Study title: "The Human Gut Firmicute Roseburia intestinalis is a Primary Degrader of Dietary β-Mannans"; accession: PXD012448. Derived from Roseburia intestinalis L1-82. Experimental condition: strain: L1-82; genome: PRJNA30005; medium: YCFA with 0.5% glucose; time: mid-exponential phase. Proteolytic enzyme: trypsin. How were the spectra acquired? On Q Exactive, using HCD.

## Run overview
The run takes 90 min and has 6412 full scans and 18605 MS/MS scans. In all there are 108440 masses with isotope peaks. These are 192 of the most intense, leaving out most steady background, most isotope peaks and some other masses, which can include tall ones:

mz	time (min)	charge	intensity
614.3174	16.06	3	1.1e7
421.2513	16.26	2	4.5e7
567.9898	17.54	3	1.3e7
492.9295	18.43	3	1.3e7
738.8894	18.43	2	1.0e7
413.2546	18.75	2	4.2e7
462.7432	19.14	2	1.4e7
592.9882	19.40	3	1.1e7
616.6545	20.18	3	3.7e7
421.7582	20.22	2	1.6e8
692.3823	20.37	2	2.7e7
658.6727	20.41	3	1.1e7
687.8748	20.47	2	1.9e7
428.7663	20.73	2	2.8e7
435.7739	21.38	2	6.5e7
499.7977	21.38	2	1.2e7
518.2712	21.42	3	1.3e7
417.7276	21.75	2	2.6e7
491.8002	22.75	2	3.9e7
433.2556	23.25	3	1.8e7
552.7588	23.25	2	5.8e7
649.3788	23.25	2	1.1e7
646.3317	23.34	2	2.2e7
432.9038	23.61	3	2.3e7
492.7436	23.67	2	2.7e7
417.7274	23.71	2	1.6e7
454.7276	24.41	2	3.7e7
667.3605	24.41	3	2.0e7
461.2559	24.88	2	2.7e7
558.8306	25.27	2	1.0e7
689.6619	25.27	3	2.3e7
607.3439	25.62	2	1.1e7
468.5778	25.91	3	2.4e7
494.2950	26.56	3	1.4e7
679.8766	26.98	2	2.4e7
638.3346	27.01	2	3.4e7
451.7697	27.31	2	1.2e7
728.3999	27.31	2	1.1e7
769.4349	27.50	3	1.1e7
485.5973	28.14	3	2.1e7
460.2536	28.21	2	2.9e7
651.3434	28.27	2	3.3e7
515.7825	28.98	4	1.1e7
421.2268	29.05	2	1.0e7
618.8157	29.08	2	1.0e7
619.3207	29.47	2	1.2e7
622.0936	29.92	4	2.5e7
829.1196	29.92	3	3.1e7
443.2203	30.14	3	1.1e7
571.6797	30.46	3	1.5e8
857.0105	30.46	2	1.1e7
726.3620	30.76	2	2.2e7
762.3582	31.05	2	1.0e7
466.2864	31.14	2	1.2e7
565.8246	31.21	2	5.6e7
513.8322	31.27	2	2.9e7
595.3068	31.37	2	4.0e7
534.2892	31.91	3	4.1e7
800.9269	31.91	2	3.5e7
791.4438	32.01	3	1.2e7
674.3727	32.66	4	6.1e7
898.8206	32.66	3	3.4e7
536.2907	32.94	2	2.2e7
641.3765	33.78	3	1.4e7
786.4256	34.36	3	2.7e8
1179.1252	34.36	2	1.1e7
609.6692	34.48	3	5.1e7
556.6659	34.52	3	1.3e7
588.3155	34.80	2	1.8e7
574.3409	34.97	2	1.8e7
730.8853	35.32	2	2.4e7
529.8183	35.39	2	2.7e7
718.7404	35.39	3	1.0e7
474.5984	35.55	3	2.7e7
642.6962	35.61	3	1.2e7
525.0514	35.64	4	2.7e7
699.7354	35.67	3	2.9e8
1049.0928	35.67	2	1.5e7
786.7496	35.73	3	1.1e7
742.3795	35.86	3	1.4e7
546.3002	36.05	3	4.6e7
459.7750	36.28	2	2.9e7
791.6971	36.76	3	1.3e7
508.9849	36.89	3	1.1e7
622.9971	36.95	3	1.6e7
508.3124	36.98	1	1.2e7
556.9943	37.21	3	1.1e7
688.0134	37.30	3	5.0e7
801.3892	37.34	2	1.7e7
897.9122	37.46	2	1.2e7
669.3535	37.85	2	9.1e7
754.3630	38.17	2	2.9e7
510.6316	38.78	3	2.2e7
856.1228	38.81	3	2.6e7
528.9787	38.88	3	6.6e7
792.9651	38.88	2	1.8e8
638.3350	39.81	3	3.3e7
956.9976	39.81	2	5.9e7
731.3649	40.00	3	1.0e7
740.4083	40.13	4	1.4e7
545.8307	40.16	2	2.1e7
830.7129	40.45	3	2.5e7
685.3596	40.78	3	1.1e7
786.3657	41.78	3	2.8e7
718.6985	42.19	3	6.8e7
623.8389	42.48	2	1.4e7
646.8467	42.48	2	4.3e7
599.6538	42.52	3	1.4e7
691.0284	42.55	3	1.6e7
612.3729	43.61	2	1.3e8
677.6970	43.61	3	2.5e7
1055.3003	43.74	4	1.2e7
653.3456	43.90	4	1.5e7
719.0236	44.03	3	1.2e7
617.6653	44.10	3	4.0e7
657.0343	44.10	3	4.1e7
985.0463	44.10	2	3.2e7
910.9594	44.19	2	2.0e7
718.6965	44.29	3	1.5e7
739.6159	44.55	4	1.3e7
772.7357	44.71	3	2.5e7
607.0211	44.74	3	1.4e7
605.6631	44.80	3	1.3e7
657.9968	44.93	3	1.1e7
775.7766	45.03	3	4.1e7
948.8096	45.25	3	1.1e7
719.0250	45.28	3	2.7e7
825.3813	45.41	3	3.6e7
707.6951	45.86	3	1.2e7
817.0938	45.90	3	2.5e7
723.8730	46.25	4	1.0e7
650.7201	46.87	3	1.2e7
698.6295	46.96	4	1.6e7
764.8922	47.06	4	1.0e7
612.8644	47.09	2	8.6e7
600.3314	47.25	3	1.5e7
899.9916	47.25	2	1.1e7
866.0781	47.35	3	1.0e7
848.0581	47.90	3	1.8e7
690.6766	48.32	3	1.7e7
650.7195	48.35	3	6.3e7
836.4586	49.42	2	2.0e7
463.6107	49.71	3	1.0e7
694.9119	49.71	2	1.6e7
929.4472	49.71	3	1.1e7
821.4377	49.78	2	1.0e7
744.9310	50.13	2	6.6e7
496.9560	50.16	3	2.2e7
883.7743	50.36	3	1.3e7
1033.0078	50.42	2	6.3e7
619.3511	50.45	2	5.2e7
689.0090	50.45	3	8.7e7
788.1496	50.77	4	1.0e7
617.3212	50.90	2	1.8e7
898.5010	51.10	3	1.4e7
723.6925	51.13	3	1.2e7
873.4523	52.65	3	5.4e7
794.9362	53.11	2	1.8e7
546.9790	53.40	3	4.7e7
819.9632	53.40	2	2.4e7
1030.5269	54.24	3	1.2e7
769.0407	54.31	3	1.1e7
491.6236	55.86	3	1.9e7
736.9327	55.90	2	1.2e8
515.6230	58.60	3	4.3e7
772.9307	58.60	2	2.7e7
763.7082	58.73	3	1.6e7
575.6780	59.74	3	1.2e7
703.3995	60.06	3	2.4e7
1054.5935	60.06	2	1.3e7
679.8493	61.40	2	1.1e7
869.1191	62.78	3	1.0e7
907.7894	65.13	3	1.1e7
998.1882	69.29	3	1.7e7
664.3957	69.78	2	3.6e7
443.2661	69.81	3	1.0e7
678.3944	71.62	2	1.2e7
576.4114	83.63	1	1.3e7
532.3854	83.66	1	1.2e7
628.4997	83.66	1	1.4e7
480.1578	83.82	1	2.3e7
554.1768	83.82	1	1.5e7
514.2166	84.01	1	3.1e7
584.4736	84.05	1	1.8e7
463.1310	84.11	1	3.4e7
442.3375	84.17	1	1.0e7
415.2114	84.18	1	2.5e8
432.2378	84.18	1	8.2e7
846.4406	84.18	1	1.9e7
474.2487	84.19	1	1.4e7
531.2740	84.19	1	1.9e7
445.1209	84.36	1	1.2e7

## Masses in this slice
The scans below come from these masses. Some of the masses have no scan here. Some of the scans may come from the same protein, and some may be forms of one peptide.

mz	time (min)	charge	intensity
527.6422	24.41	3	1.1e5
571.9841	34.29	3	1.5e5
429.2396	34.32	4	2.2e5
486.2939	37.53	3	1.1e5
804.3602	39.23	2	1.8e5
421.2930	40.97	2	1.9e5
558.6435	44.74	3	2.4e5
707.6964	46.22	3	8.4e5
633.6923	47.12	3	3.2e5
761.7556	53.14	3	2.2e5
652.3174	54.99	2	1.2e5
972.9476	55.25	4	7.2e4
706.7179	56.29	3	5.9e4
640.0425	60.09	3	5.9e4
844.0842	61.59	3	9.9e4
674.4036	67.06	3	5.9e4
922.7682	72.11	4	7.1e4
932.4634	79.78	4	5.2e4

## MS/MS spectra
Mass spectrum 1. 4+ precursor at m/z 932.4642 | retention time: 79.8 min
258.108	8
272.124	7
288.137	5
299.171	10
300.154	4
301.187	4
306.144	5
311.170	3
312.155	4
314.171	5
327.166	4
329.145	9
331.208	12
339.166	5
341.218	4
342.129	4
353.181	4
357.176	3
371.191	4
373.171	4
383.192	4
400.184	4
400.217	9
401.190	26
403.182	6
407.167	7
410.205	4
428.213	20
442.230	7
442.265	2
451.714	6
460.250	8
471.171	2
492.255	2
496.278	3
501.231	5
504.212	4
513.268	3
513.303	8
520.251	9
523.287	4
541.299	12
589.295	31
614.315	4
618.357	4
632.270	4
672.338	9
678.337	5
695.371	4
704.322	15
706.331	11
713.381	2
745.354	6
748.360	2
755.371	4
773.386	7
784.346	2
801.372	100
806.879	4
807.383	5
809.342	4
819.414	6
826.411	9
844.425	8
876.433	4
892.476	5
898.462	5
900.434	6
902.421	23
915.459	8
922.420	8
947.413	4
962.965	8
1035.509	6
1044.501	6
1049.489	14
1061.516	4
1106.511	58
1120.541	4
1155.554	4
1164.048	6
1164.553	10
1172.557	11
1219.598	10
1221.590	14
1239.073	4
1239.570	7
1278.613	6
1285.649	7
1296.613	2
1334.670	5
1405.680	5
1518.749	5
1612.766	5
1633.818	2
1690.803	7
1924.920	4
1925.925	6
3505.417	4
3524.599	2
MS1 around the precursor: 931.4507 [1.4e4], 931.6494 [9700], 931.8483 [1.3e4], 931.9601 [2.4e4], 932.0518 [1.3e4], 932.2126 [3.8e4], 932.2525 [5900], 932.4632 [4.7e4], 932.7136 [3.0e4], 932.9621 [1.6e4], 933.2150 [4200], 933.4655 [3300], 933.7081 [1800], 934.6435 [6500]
Top hit: AGVAEIMTAAEQLISSDIPHGDIWIGFTPDEEVGR selected as M+2
Confidence: near certain
Source protein: Peptidase T (pepT, C7G962)
Ions assigned:
mz,ion
331.208,y3
460.250,y4
589.295,y5
704.322,y6
801.372,y7
401.190,y7^2+
902.421,y8
451.714,y8^2+
1049.489,y9
1106.511,y10
1219.598,y11
1405.680,y12
1518.749,y13
1690.803,y15
1924.920,y17
962.965,y17^2+
1120.541,y20^2+
1164.048,y21^2+
299.171,b4
428.213,b5
541.299,b6
672.338,b7
773.386,b8
844.425,b9
915.459,b10
1044.501,b11
1172.557,b12
1285.649,b13
784.346,y7-17
410.205,b5-18
523.287,b6-18
755.371,b8-18
826.411,b9-18
400.217,a5
513.303,a6
258.108,int(EQ)
272.124,int(AAE)
300.154,int(VAE)
306.144,int(GFT)
314.171,int(AEI)
329.145,int(AEQ)
342.129,int(PDE)
353.181,int(EQL-18)
357.176,int(GVAE)
371.191,int(EQL)
373.171,int(TAAE)
400.184,int(AAEQ)
403.182,int(ISSD)
407.167,int(PHGD)
442.230,int(AEQL)
442.265,int(QLIS)
471.171,int(PDEE)
520.251,int(PHGDI)
706.331,int(PHGDIW)
1164.553,y21^2+ isotope
1925.925,y17 isotope

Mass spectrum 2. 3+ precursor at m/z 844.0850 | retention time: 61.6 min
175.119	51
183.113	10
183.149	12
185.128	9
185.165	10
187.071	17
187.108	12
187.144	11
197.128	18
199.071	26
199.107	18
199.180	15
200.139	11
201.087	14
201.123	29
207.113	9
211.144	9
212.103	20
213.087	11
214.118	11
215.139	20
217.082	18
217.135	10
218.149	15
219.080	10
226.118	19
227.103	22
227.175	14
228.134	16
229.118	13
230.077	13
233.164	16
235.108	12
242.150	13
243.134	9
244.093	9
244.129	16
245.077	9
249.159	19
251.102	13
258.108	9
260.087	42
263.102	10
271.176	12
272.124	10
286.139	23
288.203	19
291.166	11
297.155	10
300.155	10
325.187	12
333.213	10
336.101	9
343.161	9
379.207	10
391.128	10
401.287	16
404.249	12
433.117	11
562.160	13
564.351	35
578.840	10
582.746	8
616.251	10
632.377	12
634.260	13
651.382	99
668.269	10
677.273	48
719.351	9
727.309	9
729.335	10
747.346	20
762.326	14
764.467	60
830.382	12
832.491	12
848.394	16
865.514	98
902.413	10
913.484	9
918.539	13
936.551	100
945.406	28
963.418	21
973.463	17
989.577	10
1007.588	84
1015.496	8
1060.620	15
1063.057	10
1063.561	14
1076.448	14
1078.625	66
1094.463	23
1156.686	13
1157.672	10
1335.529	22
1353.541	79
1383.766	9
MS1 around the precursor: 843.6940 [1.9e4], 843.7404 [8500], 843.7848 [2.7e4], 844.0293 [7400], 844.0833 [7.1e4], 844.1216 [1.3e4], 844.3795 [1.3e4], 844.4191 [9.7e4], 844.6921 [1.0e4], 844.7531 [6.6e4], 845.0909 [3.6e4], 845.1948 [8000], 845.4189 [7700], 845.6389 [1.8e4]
Top hit: EGFYHLTDMSGDVAAATLSYIIR
Confidence: near certain
Source protein: Peptidase T (pepT, C7G962)
Ions assigned:
mz,ion
175.119,y1
288.203,y2
401.287,y3
564.351,y4
651.382,y5
764.467,y6
865.514,y7
936.551,y8
1007.588,y9
1078.625,y10
187.071,b2
634.260,b5
747.346,b6
848.394,b7
963.418,b8
1094.463,b9
1353.541,b12
677.273,b12^2+
762.326,b14^2+
271.176,y2-17
918.539,y8-18
989.577,y9-18
1060.620,y10-18
616.251,b5-18
729.335,b6-18
830.382,b7-18
945.406,b8-18
1076.448,b9-18
1335.529,b12-18
668.269,b12-18^2+
719.351,a6
183.113,int(LS-18)
187.144,int(LT-28)
197.128,int(LT-18)
199.071,int(TD-18)
199.180,int(II-28)
201.123,int(LS)
214.118,int(AAA)
215.139,int(LT)
217.082,int(TD)
219.080,int(MS)
226.118,int(AAT-18)
227.175,int(II)
242.150,int(VAA)
244.129,int(AAT)
251.102,int(SY)
260.087,int(SGD)
272.124,int(GDV)
286.139,int(DVA)
343.161,int(GDVA)
391.128,int(DMSG)

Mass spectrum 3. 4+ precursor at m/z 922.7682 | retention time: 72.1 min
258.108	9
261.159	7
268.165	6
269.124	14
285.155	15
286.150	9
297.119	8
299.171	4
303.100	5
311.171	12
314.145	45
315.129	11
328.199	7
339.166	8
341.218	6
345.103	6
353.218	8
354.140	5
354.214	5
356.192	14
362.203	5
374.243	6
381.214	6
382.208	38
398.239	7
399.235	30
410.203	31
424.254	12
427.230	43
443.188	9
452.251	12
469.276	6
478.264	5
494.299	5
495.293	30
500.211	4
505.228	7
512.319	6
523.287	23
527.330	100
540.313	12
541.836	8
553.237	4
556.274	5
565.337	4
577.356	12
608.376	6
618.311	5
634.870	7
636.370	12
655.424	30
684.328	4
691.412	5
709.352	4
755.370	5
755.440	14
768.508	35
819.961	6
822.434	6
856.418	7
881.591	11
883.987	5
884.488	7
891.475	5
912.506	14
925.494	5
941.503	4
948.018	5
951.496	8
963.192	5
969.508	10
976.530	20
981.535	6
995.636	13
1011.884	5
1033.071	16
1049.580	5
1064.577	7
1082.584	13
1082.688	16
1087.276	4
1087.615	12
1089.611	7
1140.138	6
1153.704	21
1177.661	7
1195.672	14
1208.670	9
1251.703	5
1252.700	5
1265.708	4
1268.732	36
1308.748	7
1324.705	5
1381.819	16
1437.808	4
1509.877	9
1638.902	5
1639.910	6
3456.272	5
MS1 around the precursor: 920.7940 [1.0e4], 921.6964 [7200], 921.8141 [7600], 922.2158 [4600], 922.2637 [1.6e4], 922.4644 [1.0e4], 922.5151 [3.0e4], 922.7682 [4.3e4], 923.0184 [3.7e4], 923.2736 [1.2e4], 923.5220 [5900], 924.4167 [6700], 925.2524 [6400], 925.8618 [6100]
Top hit: no reliable match

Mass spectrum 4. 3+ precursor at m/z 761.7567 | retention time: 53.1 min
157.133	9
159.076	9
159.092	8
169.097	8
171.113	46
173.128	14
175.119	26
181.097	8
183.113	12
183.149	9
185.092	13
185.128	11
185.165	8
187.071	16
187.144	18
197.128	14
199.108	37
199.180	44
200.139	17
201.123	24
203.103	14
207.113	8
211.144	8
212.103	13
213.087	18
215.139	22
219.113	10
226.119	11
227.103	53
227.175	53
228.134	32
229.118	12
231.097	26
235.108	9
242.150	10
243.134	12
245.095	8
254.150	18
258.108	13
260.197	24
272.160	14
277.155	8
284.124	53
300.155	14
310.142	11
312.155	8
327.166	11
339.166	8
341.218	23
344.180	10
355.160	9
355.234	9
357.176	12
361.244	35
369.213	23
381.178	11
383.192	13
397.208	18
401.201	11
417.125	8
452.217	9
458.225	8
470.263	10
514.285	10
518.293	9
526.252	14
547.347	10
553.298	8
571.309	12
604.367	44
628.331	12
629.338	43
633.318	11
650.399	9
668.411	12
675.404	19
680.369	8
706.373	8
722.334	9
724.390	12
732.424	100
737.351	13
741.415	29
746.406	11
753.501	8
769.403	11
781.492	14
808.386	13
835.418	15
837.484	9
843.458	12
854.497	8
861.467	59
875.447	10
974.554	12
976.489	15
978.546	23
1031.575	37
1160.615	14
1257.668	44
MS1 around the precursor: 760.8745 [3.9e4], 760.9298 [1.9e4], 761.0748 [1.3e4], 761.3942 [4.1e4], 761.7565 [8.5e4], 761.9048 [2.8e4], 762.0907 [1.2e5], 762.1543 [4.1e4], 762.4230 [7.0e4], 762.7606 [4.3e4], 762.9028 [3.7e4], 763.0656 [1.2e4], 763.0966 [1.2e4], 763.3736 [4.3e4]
Top hit: AVTELNLLATPEGLEGAGSVTLK
Confidence: near certain
Source protein: IgA Peptidase M64 (ROSINTL182_09065, C7GGJ7)
Ions assigned:
mz,ion
260.197,y2
361.244,y3
547.347,y5
604.367,y6
675.404,y7
732.424,y8
861.467,y9
974.554,y10
1031.575,y11
1160.615,y12
1257.668,y13
629.338,y13^2+
171.113,b2
272.160,b3
401.201,b4
514.285,b5
628.331,b6
741.415,b7
854.497,b8
843.458,y9-18
706.373,y15-18^2+
254.150,b3-18
383.192,b4-18
724.390,b7-17
258.108,int(EGA)
284.124,int(PEG)
300.155,int(EGL)
339.166,int(ELN-18)
341.218,int(LNL)
344.180,int(TEL)
357.176,int(ELN)
397.208,int(PEGL)
458.225,int(TELN)
470.263,int(ELNL)
526.252,int(PEGLE)

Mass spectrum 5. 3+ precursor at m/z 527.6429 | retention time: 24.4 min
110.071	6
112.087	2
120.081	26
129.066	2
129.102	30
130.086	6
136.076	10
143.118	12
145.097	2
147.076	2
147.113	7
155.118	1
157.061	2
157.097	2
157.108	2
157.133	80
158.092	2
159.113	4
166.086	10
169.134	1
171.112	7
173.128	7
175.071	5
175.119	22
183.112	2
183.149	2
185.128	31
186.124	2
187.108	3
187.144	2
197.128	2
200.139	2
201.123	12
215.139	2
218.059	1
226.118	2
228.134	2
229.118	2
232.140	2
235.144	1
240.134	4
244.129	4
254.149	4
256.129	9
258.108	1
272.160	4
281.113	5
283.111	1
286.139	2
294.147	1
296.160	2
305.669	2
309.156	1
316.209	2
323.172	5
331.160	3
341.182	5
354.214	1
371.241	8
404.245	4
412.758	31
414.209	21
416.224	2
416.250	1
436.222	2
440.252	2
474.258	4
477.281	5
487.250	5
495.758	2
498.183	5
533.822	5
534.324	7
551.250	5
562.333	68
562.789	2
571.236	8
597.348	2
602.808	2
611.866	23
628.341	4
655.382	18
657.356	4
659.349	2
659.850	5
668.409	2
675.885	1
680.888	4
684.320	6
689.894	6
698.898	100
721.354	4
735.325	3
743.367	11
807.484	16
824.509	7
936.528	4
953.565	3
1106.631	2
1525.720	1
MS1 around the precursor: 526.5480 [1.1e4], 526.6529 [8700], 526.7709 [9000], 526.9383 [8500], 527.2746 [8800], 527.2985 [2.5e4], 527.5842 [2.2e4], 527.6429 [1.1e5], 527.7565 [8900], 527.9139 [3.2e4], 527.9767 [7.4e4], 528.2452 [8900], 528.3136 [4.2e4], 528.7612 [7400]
Top hit: AISSVGLEPISRPVR
Confidence: near certain
Source protein: Peptidase T (pepT, C7G962)
Ions assigned:
mz,ion
175.119,y1
371.241,y3
186.124,y3^2+
824.509,y7
412.758,y7^2+
477.281,y8^2+
533.822,y9^2+
562.333,y10^2+
611.866,y11^2+
655.382,y12^2+
698.898,y13^2+
185.128,b2
272.160,b3
157.108,y1-18
158.092,y1-17
354.214,y3-17
597.348,y5-17
807.484,y7-17
404.245,y7-17^2+
936.528,y8-17
1106.631,y10-17
689.894,y13-18^2+
254.149,b3-18
341.182,b4-18
440.252,b5-18
157.133,a2
129.102,int(VG-28)
143.118,int(GL-28)
147.076,int(SS-28)
157.061,int(SS-18)
157.097,int(VG)
159.113,int(SV-28)
169.134,int(PV-28)
171.112,int(GL)
173.128,int(IS-28)
175.071,int(SS)
183.112,int(IS-18)
187.108,int(SV)
197.128,int(PV)
201.123,int(IS)
226.118,int(SVG-18)
244.129,int(SVG)
331.160,int(SSVG)
112.087,imm(R-17)
534.324,y9^2+ isotope

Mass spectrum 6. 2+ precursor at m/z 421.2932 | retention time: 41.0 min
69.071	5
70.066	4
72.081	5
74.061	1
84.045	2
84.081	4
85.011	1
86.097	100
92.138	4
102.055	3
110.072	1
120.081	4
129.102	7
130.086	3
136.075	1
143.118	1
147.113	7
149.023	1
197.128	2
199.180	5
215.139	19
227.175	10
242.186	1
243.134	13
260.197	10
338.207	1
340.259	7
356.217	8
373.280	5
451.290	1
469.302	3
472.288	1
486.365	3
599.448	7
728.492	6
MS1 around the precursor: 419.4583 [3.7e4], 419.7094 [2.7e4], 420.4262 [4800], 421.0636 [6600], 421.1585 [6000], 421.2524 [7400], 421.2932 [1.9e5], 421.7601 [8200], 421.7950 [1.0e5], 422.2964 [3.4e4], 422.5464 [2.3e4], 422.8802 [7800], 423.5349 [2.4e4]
Top hit: IEILLLK
Confidence: very likely
Runners-up: LEILLLK - long shot
Source protein: S-adenosylmethionine:tRNA ribosyltransferase-isomerase (queA, C7GDE6)
Ions assigned for the first candidate:
mz,ion
147.113,y1
260.197,y2
373.280,y3
486.365,y4
599.448,y5
728.492,y6
243.134,b2
356.217,b3
469.302,b4
129.102,y1-18
130.086,y1-17
242.186,y2-18
338.207,b3-18
451.290,b4-18
215.139,a2
199.180,int(IL-28)
227.175,int(IL)
340.259,int(ILL)
84.045,imm(E-18)
84.081,imm(K-17)
86.097,imm(L/I)
102.055,imm(E)

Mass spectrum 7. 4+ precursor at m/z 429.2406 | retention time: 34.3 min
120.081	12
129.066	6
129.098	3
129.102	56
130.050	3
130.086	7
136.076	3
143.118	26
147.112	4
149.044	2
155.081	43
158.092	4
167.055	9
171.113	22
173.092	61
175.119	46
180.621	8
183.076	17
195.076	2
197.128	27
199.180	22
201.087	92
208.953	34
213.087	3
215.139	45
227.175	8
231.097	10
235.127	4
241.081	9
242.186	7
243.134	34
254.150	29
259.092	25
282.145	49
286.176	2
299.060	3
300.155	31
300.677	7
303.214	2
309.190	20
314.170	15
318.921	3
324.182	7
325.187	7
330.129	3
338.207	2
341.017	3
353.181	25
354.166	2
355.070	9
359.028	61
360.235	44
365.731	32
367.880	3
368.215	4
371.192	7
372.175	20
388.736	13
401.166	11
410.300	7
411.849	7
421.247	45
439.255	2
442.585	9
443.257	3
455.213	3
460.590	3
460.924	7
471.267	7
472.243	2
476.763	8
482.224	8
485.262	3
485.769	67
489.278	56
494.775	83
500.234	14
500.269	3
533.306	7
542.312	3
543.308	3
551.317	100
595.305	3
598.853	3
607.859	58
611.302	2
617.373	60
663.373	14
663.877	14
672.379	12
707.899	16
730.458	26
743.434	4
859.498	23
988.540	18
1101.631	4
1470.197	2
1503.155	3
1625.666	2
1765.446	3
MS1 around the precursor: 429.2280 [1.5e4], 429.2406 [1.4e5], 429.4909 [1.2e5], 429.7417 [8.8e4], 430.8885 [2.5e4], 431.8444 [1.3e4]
Top hit: EAVAEILEEIKEGKR
Confidence: near certain
Source protein: UDP-N-acetylmuramoyl-L-alanyl-D-glutamate--2,6-diaminopimelate ligase (murE, C7GD70)
Ions assigned:
mz,ion
175.119,y1
303.214,y2
360.235,y3
180.621,y3^2+
489.278,y4
617.373,y5
309.190,y5^2+
730.458,y6
365.731,y6^2+
859.498,y7
988.540,y8
494.775,y8^2+
1101.631,y9
551.317,y9^2+
367.880,y9^3+
607.859,y10^2+
672.379,y11^2+
707.899,y12^2+
201.087,b2
300.155,b3
371.192,b4
500.234,b5
158.092,y1-17
471.267,y4-18
300.677,y5-17^2+
421.247,y7-18^2+
485.769,y8-18^2+
542.312,y9-18^2+
598.853,y10-18^2+
663.373,y11-18^2+
183.076,b2-18
282.145,b3-18
353.181,b4-18
482.224,b5-18
595.305,b6-18
173.092,a2
472.243,a5
143.118,int(AV-28)
171.113,int(AV)
199.180,int(IL-28)
215.139,int(EI-28)
227.175,int(IL)
231.097,int(EE-28)
241.081,int(EE-18)
242.186,int(IK)
243.134,int(EI)
259.092,int(EE)
314.170,int(AEI)
354.166,int(LEE-18)
372.175,int(LEE)
443.257,int(KEGK)
485.262,int(EILE)
500.269,int(EEIK)
368.215,y9^3+ isotope
663.877,y11-18^2+ isotope

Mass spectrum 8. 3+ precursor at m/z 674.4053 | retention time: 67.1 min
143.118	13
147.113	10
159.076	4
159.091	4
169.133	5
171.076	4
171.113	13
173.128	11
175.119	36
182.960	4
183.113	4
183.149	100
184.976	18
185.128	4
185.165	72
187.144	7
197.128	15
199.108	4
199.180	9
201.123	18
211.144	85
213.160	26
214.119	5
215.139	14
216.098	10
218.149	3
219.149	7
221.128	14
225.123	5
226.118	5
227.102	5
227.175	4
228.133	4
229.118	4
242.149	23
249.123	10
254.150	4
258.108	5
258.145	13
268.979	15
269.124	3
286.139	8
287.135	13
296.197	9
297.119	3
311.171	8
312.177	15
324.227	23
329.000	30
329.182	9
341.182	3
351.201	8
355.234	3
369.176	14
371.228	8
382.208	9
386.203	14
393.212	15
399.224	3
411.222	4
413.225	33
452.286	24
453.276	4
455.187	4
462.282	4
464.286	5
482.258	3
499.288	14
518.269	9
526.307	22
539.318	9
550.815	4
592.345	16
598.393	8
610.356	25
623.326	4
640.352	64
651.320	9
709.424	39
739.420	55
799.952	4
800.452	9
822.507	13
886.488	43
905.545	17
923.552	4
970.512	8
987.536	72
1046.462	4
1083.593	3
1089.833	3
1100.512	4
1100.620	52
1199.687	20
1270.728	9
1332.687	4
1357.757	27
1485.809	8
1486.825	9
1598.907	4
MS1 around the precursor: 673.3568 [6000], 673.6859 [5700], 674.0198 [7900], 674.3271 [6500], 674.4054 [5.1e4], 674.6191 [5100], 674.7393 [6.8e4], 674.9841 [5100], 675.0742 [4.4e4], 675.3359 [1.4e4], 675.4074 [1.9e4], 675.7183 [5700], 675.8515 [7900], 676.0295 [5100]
Top hit: LVPIIQSAVITFVNLTHR
Confidence: near certain
Source protein: FCD domain protein (lldR, C7GBL0)
Ions assigned:
mz,ion
175.119,y1
312.177,y2
413.225,y3
526.307,y4
640.352,y5
739.420,y6
886.488,y7
987.536,y8
1100.620,y9
550.815,y9^2+
1199.687,y10
1270.728,y11
1357.757,y12
1485.809,y13
1598.907,y14
799.952,y14^2+
213.160,b2
822.507,b8
623.326,y5-17
970.512,y8-17
1083.593,y9-17
185.165,a2
258.145,int(SAV)
269.124,int(QSA-18)
287.135,int(QSA)
311.171,int(IQS-18)
324.227,int(PII)
329.182,int(IQS)
355.234,int(IIQ)
371.228,int(SAVI)
386.203,int(QSAV)
452.286,int(PIIQ)
539.318,int(PIIQS)
610.356,int(PIIQSA)

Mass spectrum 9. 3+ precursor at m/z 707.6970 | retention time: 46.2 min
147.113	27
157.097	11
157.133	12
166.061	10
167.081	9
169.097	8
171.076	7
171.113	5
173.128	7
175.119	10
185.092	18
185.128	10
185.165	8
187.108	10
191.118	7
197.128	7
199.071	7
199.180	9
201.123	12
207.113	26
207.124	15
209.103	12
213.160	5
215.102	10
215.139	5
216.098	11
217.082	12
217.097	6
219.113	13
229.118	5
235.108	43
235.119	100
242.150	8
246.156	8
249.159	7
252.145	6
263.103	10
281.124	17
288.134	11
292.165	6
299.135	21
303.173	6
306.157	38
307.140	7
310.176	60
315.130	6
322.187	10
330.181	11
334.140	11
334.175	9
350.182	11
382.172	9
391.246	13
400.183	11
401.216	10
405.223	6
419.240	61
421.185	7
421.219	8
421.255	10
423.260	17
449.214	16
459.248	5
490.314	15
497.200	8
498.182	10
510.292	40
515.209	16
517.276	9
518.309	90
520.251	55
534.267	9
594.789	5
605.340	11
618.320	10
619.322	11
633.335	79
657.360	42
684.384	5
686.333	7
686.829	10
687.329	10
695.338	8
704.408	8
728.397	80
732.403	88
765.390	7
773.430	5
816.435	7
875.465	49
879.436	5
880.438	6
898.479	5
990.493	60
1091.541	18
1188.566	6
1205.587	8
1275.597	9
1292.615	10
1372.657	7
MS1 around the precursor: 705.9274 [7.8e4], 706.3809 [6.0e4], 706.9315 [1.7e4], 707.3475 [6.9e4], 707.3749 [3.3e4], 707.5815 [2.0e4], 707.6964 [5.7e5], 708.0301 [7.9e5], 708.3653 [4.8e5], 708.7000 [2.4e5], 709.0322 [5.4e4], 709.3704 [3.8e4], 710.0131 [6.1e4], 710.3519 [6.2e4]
Top hit: no confident match

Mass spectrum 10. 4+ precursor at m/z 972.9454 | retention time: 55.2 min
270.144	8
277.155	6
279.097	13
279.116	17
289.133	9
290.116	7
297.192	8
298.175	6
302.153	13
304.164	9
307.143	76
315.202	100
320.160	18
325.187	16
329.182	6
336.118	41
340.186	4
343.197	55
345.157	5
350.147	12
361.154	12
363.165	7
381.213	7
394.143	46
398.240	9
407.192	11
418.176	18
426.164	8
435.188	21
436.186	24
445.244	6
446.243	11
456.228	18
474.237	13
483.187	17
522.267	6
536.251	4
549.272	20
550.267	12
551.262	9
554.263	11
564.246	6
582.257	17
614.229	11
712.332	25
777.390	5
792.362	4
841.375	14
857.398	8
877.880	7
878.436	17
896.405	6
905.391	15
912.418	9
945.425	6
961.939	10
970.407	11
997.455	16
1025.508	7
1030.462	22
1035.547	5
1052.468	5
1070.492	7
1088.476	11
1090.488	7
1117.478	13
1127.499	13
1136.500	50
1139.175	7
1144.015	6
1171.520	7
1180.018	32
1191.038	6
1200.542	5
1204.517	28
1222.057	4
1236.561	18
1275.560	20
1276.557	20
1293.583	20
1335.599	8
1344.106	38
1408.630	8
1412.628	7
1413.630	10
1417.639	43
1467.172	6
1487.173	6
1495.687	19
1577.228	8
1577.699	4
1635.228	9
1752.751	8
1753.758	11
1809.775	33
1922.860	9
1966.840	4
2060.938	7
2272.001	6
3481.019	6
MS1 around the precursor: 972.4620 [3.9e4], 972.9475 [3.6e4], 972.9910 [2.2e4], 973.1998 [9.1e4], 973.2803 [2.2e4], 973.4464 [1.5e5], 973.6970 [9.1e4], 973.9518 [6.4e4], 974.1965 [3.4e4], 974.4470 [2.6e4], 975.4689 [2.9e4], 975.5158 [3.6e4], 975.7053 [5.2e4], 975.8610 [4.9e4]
Top hit: TAGIMFDYGVFTNLSPDHIGPNEHASFEEYLEC[Carbamidomethyl]K
Confidence: near certain
Source protein: UDP-N-acetylmuramoyl-L-alanyl-D-glutamate--2,6-diaminopimelate ligase (murE, C7GD70)
Ions assigned:
mz,ion
307.143,y2
436.186,y3
549.272,y4
712.332,y5
841.375,y6
1117.478,y8
1204.517,y9
1275.560,y10
1752.751,y14
1809.775,y15
905.391,y15^2+
1922.860,y16
961.939,y16^2+
1030.462,y17^2+
2272.001,y19
1136.500,y19^2+
1180.018,y20^2+
1236.561,y21^2+
1293.583,y22^2+
1344.106,y23^2+
896.405,y23^3+
945.425,y24^3+
1467.172,y25^2+
1495.687,y26^2+
997.455,y26^3+
1577.228,y27^2+
1139.175,y29^3+
343.197,b4
474.237,b5
1417.639,b13
289.133,y2-18
290.116,y2-17
418.176,y3-18
1127.499,y19-18^2+
1335.599,y23-17^2+
1408.630,y24-18^2+
1487.173,y26-17^2+
325.187,b4-18
456.228,b5-18
315.202,a4
446.243,a5
277.155,int(YL)
279.097,int(DY)
279.116,int(MF)
298.175,int(LSP)
302.153,int(GIM)
304.164,int(GVF)
320.160,int(YGV)
329.182,int(TNL)
336.118,int(DYG)
345.157,int(FTN-18)
350.147,int(PDH)
363.165,int(FTN)
394.143,int(MFD)
426.164,int(FDY)
435.188,int(DYGV)
483.187,int(FDYG)
1276.557,y10 isotope
1753.758,y14 isotope

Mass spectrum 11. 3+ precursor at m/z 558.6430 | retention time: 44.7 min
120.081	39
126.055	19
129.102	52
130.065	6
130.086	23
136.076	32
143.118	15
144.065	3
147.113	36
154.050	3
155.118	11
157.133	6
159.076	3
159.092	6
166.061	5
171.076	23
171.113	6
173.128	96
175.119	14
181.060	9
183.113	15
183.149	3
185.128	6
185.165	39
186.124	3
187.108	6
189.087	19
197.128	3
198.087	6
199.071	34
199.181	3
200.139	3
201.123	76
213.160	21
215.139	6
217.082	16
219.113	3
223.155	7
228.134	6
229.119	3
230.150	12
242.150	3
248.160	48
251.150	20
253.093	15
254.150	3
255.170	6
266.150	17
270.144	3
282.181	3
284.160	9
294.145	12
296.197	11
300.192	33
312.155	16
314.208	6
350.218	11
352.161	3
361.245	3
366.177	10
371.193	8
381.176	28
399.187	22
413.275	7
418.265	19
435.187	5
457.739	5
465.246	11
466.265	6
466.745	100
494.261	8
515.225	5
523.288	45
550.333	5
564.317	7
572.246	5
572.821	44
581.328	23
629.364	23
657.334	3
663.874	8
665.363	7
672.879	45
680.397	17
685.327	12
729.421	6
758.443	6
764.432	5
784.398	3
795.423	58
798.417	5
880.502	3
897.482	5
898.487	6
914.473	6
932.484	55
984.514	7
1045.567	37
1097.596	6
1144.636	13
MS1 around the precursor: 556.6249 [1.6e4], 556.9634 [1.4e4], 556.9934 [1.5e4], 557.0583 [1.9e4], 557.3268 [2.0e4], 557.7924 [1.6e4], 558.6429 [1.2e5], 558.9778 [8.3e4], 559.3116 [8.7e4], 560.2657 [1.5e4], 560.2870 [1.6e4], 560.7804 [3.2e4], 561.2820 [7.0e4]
Top hit: ESLSIVLHDVYGLTK
Confidence: near certain
Source protein: IgA Peptidase M64 (ROSINTL182_09065, C7GGJ7)
Ions assigned:
mz,ion
147.113,y1
248.160,y2
361.245,y3
418.265,y4
581.328,y5
680.397,y6
795.423,y7
932.484,y8
466.745,y8^2+
1045.567,y9
523.288,y9^2+
1144.636,y10
572.821,y10^2+
629.364,y11^2+
672.879,y12^2+
729.421,y13^2+
217.082,b2
657.334,b12^2+
129.102,y1-18
130.086,y1-17
230.150,y2-18
201.123,y4-17^2+
914.473,y8-18
457.739,y8-18^2+
663.874,y12-18^2+
199.071,b2-18
312.155,b3-18
399.187,b4-18
189.087,a2
143.118,int(GL-28)
171.113,int(GL)
185.165,int(IV-28)
197.128,int(LT-18)
213.160,int(IV)
215.139,int(LT)
223.155,int(LH-28)
251.150,int(LH)
253.093,int(HD)
282.181,int(SIV-18)
296.197,int(LSI-18)
300.192,int(SIV)
314.208,int(LSI)
350.218,int(VLH)
352.161,int(HDV)
366.177,int(LHD)
413.275,int(LSIV)
435.187,int(DVYG)
465.246,int(VLHD)
515.225,int(HDVY)
136.076,imm(Y)

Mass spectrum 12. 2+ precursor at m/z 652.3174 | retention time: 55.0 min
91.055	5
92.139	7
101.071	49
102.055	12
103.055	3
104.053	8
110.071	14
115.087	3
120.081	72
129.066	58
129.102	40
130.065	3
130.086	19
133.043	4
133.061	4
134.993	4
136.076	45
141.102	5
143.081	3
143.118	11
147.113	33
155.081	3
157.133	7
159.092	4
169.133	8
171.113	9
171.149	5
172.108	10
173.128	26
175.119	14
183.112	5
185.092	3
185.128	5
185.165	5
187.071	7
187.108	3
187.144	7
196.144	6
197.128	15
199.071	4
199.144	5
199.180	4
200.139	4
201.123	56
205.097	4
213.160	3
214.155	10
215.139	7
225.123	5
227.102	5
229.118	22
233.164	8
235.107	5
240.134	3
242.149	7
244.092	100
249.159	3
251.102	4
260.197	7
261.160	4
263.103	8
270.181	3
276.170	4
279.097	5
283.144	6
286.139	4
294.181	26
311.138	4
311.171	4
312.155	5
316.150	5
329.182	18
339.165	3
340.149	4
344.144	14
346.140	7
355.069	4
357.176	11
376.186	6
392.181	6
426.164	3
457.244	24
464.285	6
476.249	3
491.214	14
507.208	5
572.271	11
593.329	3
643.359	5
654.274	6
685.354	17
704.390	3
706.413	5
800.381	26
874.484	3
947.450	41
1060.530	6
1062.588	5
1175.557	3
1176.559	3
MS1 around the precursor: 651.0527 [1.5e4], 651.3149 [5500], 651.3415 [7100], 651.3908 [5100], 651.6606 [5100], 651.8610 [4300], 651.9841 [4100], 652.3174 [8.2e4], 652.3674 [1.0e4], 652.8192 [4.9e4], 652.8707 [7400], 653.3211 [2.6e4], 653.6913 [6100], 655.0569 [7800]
Top hit: GADLFDLDYFK
Confidence: near certain
Source protein: Peptidase T (pepT, C7G962)
Ions assigned:
mz,ion
147.113,y1
294.181,y2
457.244,y3
572.271,y4
685.354,y5
800.381,y6
947.450,y7
1060.530,y8
1175.557,y9
129.066,b2
244.092,b3
357.176,b4
129.102,y1-18
130.086,y1-17
276.170,y2-18
392.181,y6-17^2+
339.165,b4-18
101.071,a2
329.182,a4
187.071,int(AD)
201.123,int(DL-28)
229.118,int(DL)
233.164,int(LF-28)
235.107,int(FD-28)
251.102,int(DY-28)
261.160,int(LF)
263.103,int(FD)
279.097,int(DY)
283.144,int(YF-28)
311.138,int(YF)
344.144,int(DLD)
376.186,int(DLF)
426.164,int(DYF)
491.214,int(DLFD)
507.208,int(DLDY)
120.081,imm(F)
136.076,imm(Y)
1176.559,y9 isotope

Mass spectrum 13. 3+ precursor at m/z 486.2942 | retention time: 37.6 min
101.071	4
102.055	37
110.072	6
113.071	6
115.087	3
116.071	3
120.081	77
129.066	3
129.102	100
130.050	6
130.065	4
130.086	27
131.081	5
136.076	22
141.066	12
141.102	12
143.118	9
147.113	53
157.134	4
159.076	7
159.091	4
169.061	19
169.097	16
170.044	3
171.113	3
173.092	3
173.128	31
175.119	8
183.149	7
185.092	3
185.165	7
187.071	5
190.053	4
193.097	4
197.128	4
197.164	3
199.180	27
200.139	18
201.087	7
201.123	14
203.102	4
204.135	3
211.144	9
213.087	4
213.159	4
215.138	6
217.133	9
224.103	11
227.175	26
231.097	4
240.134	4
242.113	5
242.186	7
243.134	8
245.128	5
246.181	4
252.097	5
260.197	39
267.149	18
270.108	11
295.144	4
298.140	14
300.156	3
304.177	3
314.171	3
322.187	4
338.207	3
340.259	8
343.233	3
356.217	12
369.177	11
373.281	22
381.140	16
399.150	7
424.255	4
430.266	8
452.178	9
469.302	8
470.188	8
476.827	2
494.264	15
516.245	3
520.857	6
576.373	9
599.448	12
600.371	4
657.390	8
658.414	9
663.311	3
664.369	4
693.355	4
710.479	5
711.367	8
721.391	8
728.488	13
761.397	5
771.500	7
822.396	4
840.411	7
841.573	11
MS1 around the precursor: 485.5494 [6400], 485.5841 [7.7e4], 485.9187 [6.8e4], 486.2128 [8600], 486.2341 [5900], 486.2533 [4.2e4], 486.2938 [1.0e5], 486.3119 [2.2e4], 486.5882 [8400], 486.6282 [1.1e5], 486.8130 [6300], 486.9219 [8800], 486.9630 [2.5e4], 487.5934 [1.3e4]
Relative to scan 6, the neutral mass is about 615.29 Da heavier. The peaks in common include that scan's y1, y2, y3, y5 and y6.
Top hit: EGTEAKIEILLLK
Confidence: near certain
Source protein: S-adenosylmethionine:tRNA ribosyltransferase-isomerase (queA, C7GDE6)
Ions assigned:
mz,ion
147.113,y1
260.197,y2
373.281,y3
599.448,y5
728.488,y6
841.573,y7
520.857,y9^2+
187.071,b2
129.102,y1-18
130.086,y1-17
242.186,y2-18
710.479,y6-18
476.827,y8-17^2+
576.373,y10-18^2+
169.061,b2-18
270.108,b3-18
399.150,b4-18
470.188,b5-18
711.367,b7-18
840.411,b8-18
102.055,a1
159.076,a2
338.207,int(IEI-18)
340.259,int(ILL)
356.217,int(IEI)
469.302,int(IEIL)

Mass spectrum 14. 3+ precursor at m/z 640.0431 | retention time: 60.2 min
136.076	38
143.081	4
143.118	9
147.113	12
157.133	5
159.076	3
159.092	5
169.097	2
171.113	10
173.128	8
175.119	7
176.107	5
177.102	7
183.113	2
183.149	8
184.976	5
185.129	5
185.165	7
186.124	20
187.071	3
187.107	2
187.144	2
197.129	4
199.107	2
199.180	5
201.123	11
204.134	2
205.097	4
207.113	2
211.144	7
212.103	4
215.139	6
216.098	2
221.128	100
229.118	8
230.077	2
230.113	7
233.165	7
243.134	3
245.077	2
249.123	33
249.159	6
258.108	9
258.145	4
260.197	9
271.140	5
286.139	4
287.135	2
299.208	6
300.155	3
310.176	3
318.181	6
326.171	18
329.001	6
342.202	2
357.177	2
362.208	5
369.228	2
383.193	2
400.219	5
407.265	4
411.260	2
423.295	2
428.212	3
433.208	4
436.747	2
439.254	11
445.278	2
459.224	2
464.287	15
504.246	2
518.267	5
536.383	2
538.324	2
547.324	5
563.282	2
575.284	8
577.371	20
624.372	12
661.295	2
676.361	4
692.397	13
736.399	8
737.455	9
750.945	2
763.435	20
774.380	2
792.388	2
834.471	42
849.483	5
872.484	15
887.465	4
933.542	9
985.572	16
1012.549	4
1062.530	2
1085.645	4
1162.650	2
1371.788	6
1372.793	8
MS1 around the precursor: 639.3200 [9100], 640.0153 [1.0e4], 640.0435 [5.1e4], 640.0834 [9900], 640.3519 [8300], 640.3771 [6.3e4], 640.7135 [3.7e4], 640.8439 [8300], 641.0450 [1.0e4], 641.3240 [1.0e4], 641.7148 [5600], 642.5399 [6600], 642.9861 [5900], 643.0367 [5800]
Top hit: TFLGKPLDLVAADLGFIK
Confidence: near certain
Source protein: UDP-N-acetylmuramoyl-L-alanyl-D-glutamate--2,6-diaminopimelate ligase (murE, C7GD70)
Ions assigned:
mz,ion
147.113,y1
260.197,y2
407.265,y3
204.134,y3^2+
464.287,y4
577.371,y5
692.397,y6
763.435,y7
834.471,y8
933.542,y9
1371.788,y13
249.123,b2
362.208,b3
547.324,b5
872.484,b8
436.747,b8^2+
985.572,b9
221.128,a2
143.081,int(AA)
143.118,int(LG-28)
159.076,int(AD-28)
171.113,int(LG)
177.102,int(GF-28)
183.149,int(PL-28)
186.124,int(GK)
187.071,int(AD)
201.123,int(LD-28)
205.097,int(GF)
211.144,int(PL)
229.118,int(LD)
258.108,int(AAD)
286.139,int(DLG)
299.208,int(LGK)
300.155,int(ADL)
318.181,int(FLG)
326.171,int(PLD)
342.202,int(LDL)
357.177,int(VAAD)
433.208,int(DLGF)
439.254,int(PLDL)
538.324,int(PLDLV)
1372.793,y13 isotope

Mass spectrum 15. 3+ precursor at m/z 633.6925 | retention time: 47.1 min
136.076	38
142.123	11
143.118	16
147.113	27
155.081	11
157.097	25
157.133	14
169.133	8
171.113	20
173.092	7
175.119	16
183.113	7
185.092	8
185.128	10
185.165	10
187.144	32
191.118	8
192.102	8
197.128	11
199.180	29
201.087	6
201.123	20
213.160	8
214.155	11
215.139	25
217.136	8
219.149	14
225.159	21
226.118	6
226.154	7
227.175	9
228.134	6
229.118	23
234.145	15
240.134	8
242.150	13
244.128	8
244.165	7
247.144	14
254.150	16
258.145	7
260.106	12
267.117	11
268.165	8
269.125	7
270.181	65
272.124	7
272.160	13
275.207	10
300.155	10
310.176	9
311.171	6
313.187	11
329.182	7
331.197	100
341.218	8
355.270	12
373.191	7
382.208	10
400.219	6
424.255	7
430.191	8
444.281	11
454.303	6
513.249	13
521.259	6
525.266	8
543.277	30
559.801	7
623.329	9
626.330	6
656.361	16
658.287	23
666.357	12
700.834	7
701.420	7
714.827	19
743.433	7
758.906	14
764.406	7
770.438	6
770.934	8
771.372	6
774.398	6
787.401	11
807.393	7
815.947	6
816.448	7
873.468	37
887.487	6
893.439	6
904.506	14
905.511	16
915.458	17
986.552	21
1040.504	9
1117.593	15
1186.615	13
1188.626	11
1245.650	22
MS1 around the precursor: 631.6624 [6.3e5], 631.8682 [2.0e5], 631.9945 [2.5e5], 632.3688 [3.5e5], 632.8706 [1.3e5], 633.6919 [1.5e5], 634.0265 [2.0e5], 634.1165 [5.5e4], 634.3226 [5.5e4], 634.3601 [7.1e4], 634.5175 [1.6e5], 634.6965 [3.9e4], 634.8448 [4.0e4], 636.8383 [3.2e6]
Top hit: VGLIGTIGAMIGDEKIPSK
Confidence: near certain
Source protein: UDP-N-acetylmuramoyl-L-alanyl-D-glutamate--2,6-diaminopimelate ligase (murE, C7GD70)
Ions assigned:
mz,ion
147.113,y1
234.145,y2
331.197,y3
444.281,y4
701.420,y6
816.448,y7
873.468,y8
986.552,y9
1117.593,y10
1188.626,y11
1245.650,y12
623.329,y12^2+
758.906,y15^2+
157.097,b2
270.181,b3
313.187,y3-18
242.150,int(IGA)
254.150,int(IGT-18)
260.106,int(GAM)
272.160,int(IGT)
329.182,int(GTIG)
341.218,int(GLIG)
373.191,int(IGAM)
430.191,int(GDEK)

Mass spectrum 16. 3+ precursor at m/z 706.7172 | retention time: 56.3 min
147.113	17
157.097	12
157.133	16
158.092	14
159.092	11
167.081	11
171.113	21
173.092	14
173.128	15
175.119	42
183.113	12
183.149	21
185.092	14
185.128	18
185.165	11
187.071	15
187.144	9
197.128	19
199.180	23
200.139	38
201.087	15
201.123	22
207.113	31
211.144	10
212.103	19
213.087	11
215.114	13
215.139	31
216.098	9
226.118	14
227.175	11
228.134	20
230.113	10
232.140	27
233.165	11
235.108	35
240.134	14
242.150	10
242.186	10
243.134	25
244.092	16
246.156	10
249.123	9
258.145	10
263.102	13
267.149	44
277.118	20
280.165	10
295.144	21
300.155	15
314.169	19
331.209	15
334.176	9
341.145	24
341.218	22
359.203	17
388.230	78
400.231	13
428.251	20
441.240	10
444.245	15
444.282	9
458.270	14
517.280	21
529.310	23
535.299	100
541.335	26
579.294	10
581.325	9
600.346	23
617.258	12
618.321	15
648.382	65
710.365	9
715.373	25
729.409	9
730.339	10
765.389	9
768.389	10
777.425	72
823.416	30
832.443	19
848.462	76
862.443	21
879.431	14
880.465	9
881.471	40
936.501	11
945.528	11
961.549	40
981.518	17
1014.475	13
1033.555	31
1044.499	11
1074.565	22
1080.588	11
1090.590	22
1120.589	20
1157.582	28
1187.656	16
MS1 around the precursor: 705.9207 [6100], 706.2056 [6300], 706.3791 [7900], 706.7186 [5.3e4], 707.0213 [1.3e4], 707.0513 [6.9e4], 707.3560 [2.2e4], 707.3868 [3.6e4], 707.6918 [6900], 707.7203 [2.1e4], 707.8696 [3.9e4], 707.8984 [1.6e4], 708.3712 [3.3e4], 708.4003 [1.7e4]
Top hit: IGEKLPNEFELAELFGVGR
Confidence: near certain
Source protein: FCD domain protein (lldR, C7GBL0)
Ions assigned:
mz,ion
175.119,y1
232.140,y2
331.209,y3
388.230,y4
535.299,y5
648.382,y6
777.425,y7
848.462,y8
961.549,y9
1090.590,y10
171.113,b2
300.155,b3
428.251,b4
541.335,b5
881.471,b8
441.240,b8^2+
1157.582,b10
579.294,b10^2+
158.092,y1-17
215.114,y2-17
314.169,int(ELA)
341.145,int(PNE)
617.258,int(PNEFE)
730.339,int(PNEFEL)

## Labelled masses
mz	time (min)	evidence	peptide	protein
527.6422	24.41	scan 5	AISSVGLEPISRPVR	pepT
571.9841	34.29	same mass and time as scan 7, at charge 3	EAVAEILEEIKEGKR	murE
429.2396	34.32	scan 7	EAVAEILEEIKEGKR	murE
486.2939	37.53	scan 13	EGTEAKIEILLLK	queA
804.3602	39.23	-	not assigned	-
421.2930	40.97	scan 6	IEILLLK	queA
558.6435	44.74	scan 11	ESLSIVLHDVYGLTK	IgA Peptidase M64 (C7GGJ7)
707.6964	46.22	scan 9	not assigned	-
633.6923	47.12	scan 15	VGLIGTIGAMIGDEKIPSK	murE
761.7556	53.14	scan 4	AVTELNLLATPEGLEGAGSVTLK	IgA Peptidase M64 (C7GGJ7)
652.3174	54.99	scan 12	GADLFDLDYFK	pepT
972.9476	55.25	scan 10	TAGIMFDYGVFTNLSPDHIGPNEHASFEEYLEC[Carbamidomethyl]K	murE
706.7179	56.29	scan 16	IGEKLPNEFELAELFGVGR	lldR
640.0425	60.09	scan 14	TFLGKPLDLVAADLGFIK	murE
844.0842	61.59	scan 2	EGFYHLTDMSGDVAAATLSYIIR	pepT
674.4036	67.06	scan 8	LVPIIQSAVITFVNLTHR	lldR
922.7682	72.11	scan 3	not assigned	-
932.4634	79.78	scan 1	AGVAEIMTAAEQLISSDIPHGDIWIGFTPDEEVGR selected as M+2	pepT

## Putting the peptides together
- Scans 1, 2, 5 and 12: 4 peptides of Peptidase T (pepT, C7G962). These scans cover residues 143-188, 258-280 and 338-352 of its 406 residues.
- Scans 4 and 11: 2 peptides of IgA Peptidase M64 (ROSINTL182_09065, C7GGJ7). These scans cover residues 398-412 and 599-621 of its 933 residues.
- Scans 6 and 13: 2 peptides of S-adenosylmethionine:tRNA ribosyltransferase-isomerase (queA, C7GDE6). These scans cover residues 73-85 of its 345 residues.
- Scans 7, 10, 14 and 15: 4 peptides of UDP-N-acetylmuramoyl-L-alanyl-D-glutamate--2,6-diaminopimelate ligase (murE, C7GD70). These scans cover residues 135-153, 191-224, 266-283 and 488-502 of its 506 residues.
- Scans 8 and 16: 2 peptides of FCD domain protein (lldR, C7GBL0). These scans cover residues 28-46 and 165-182 of its 234 residues.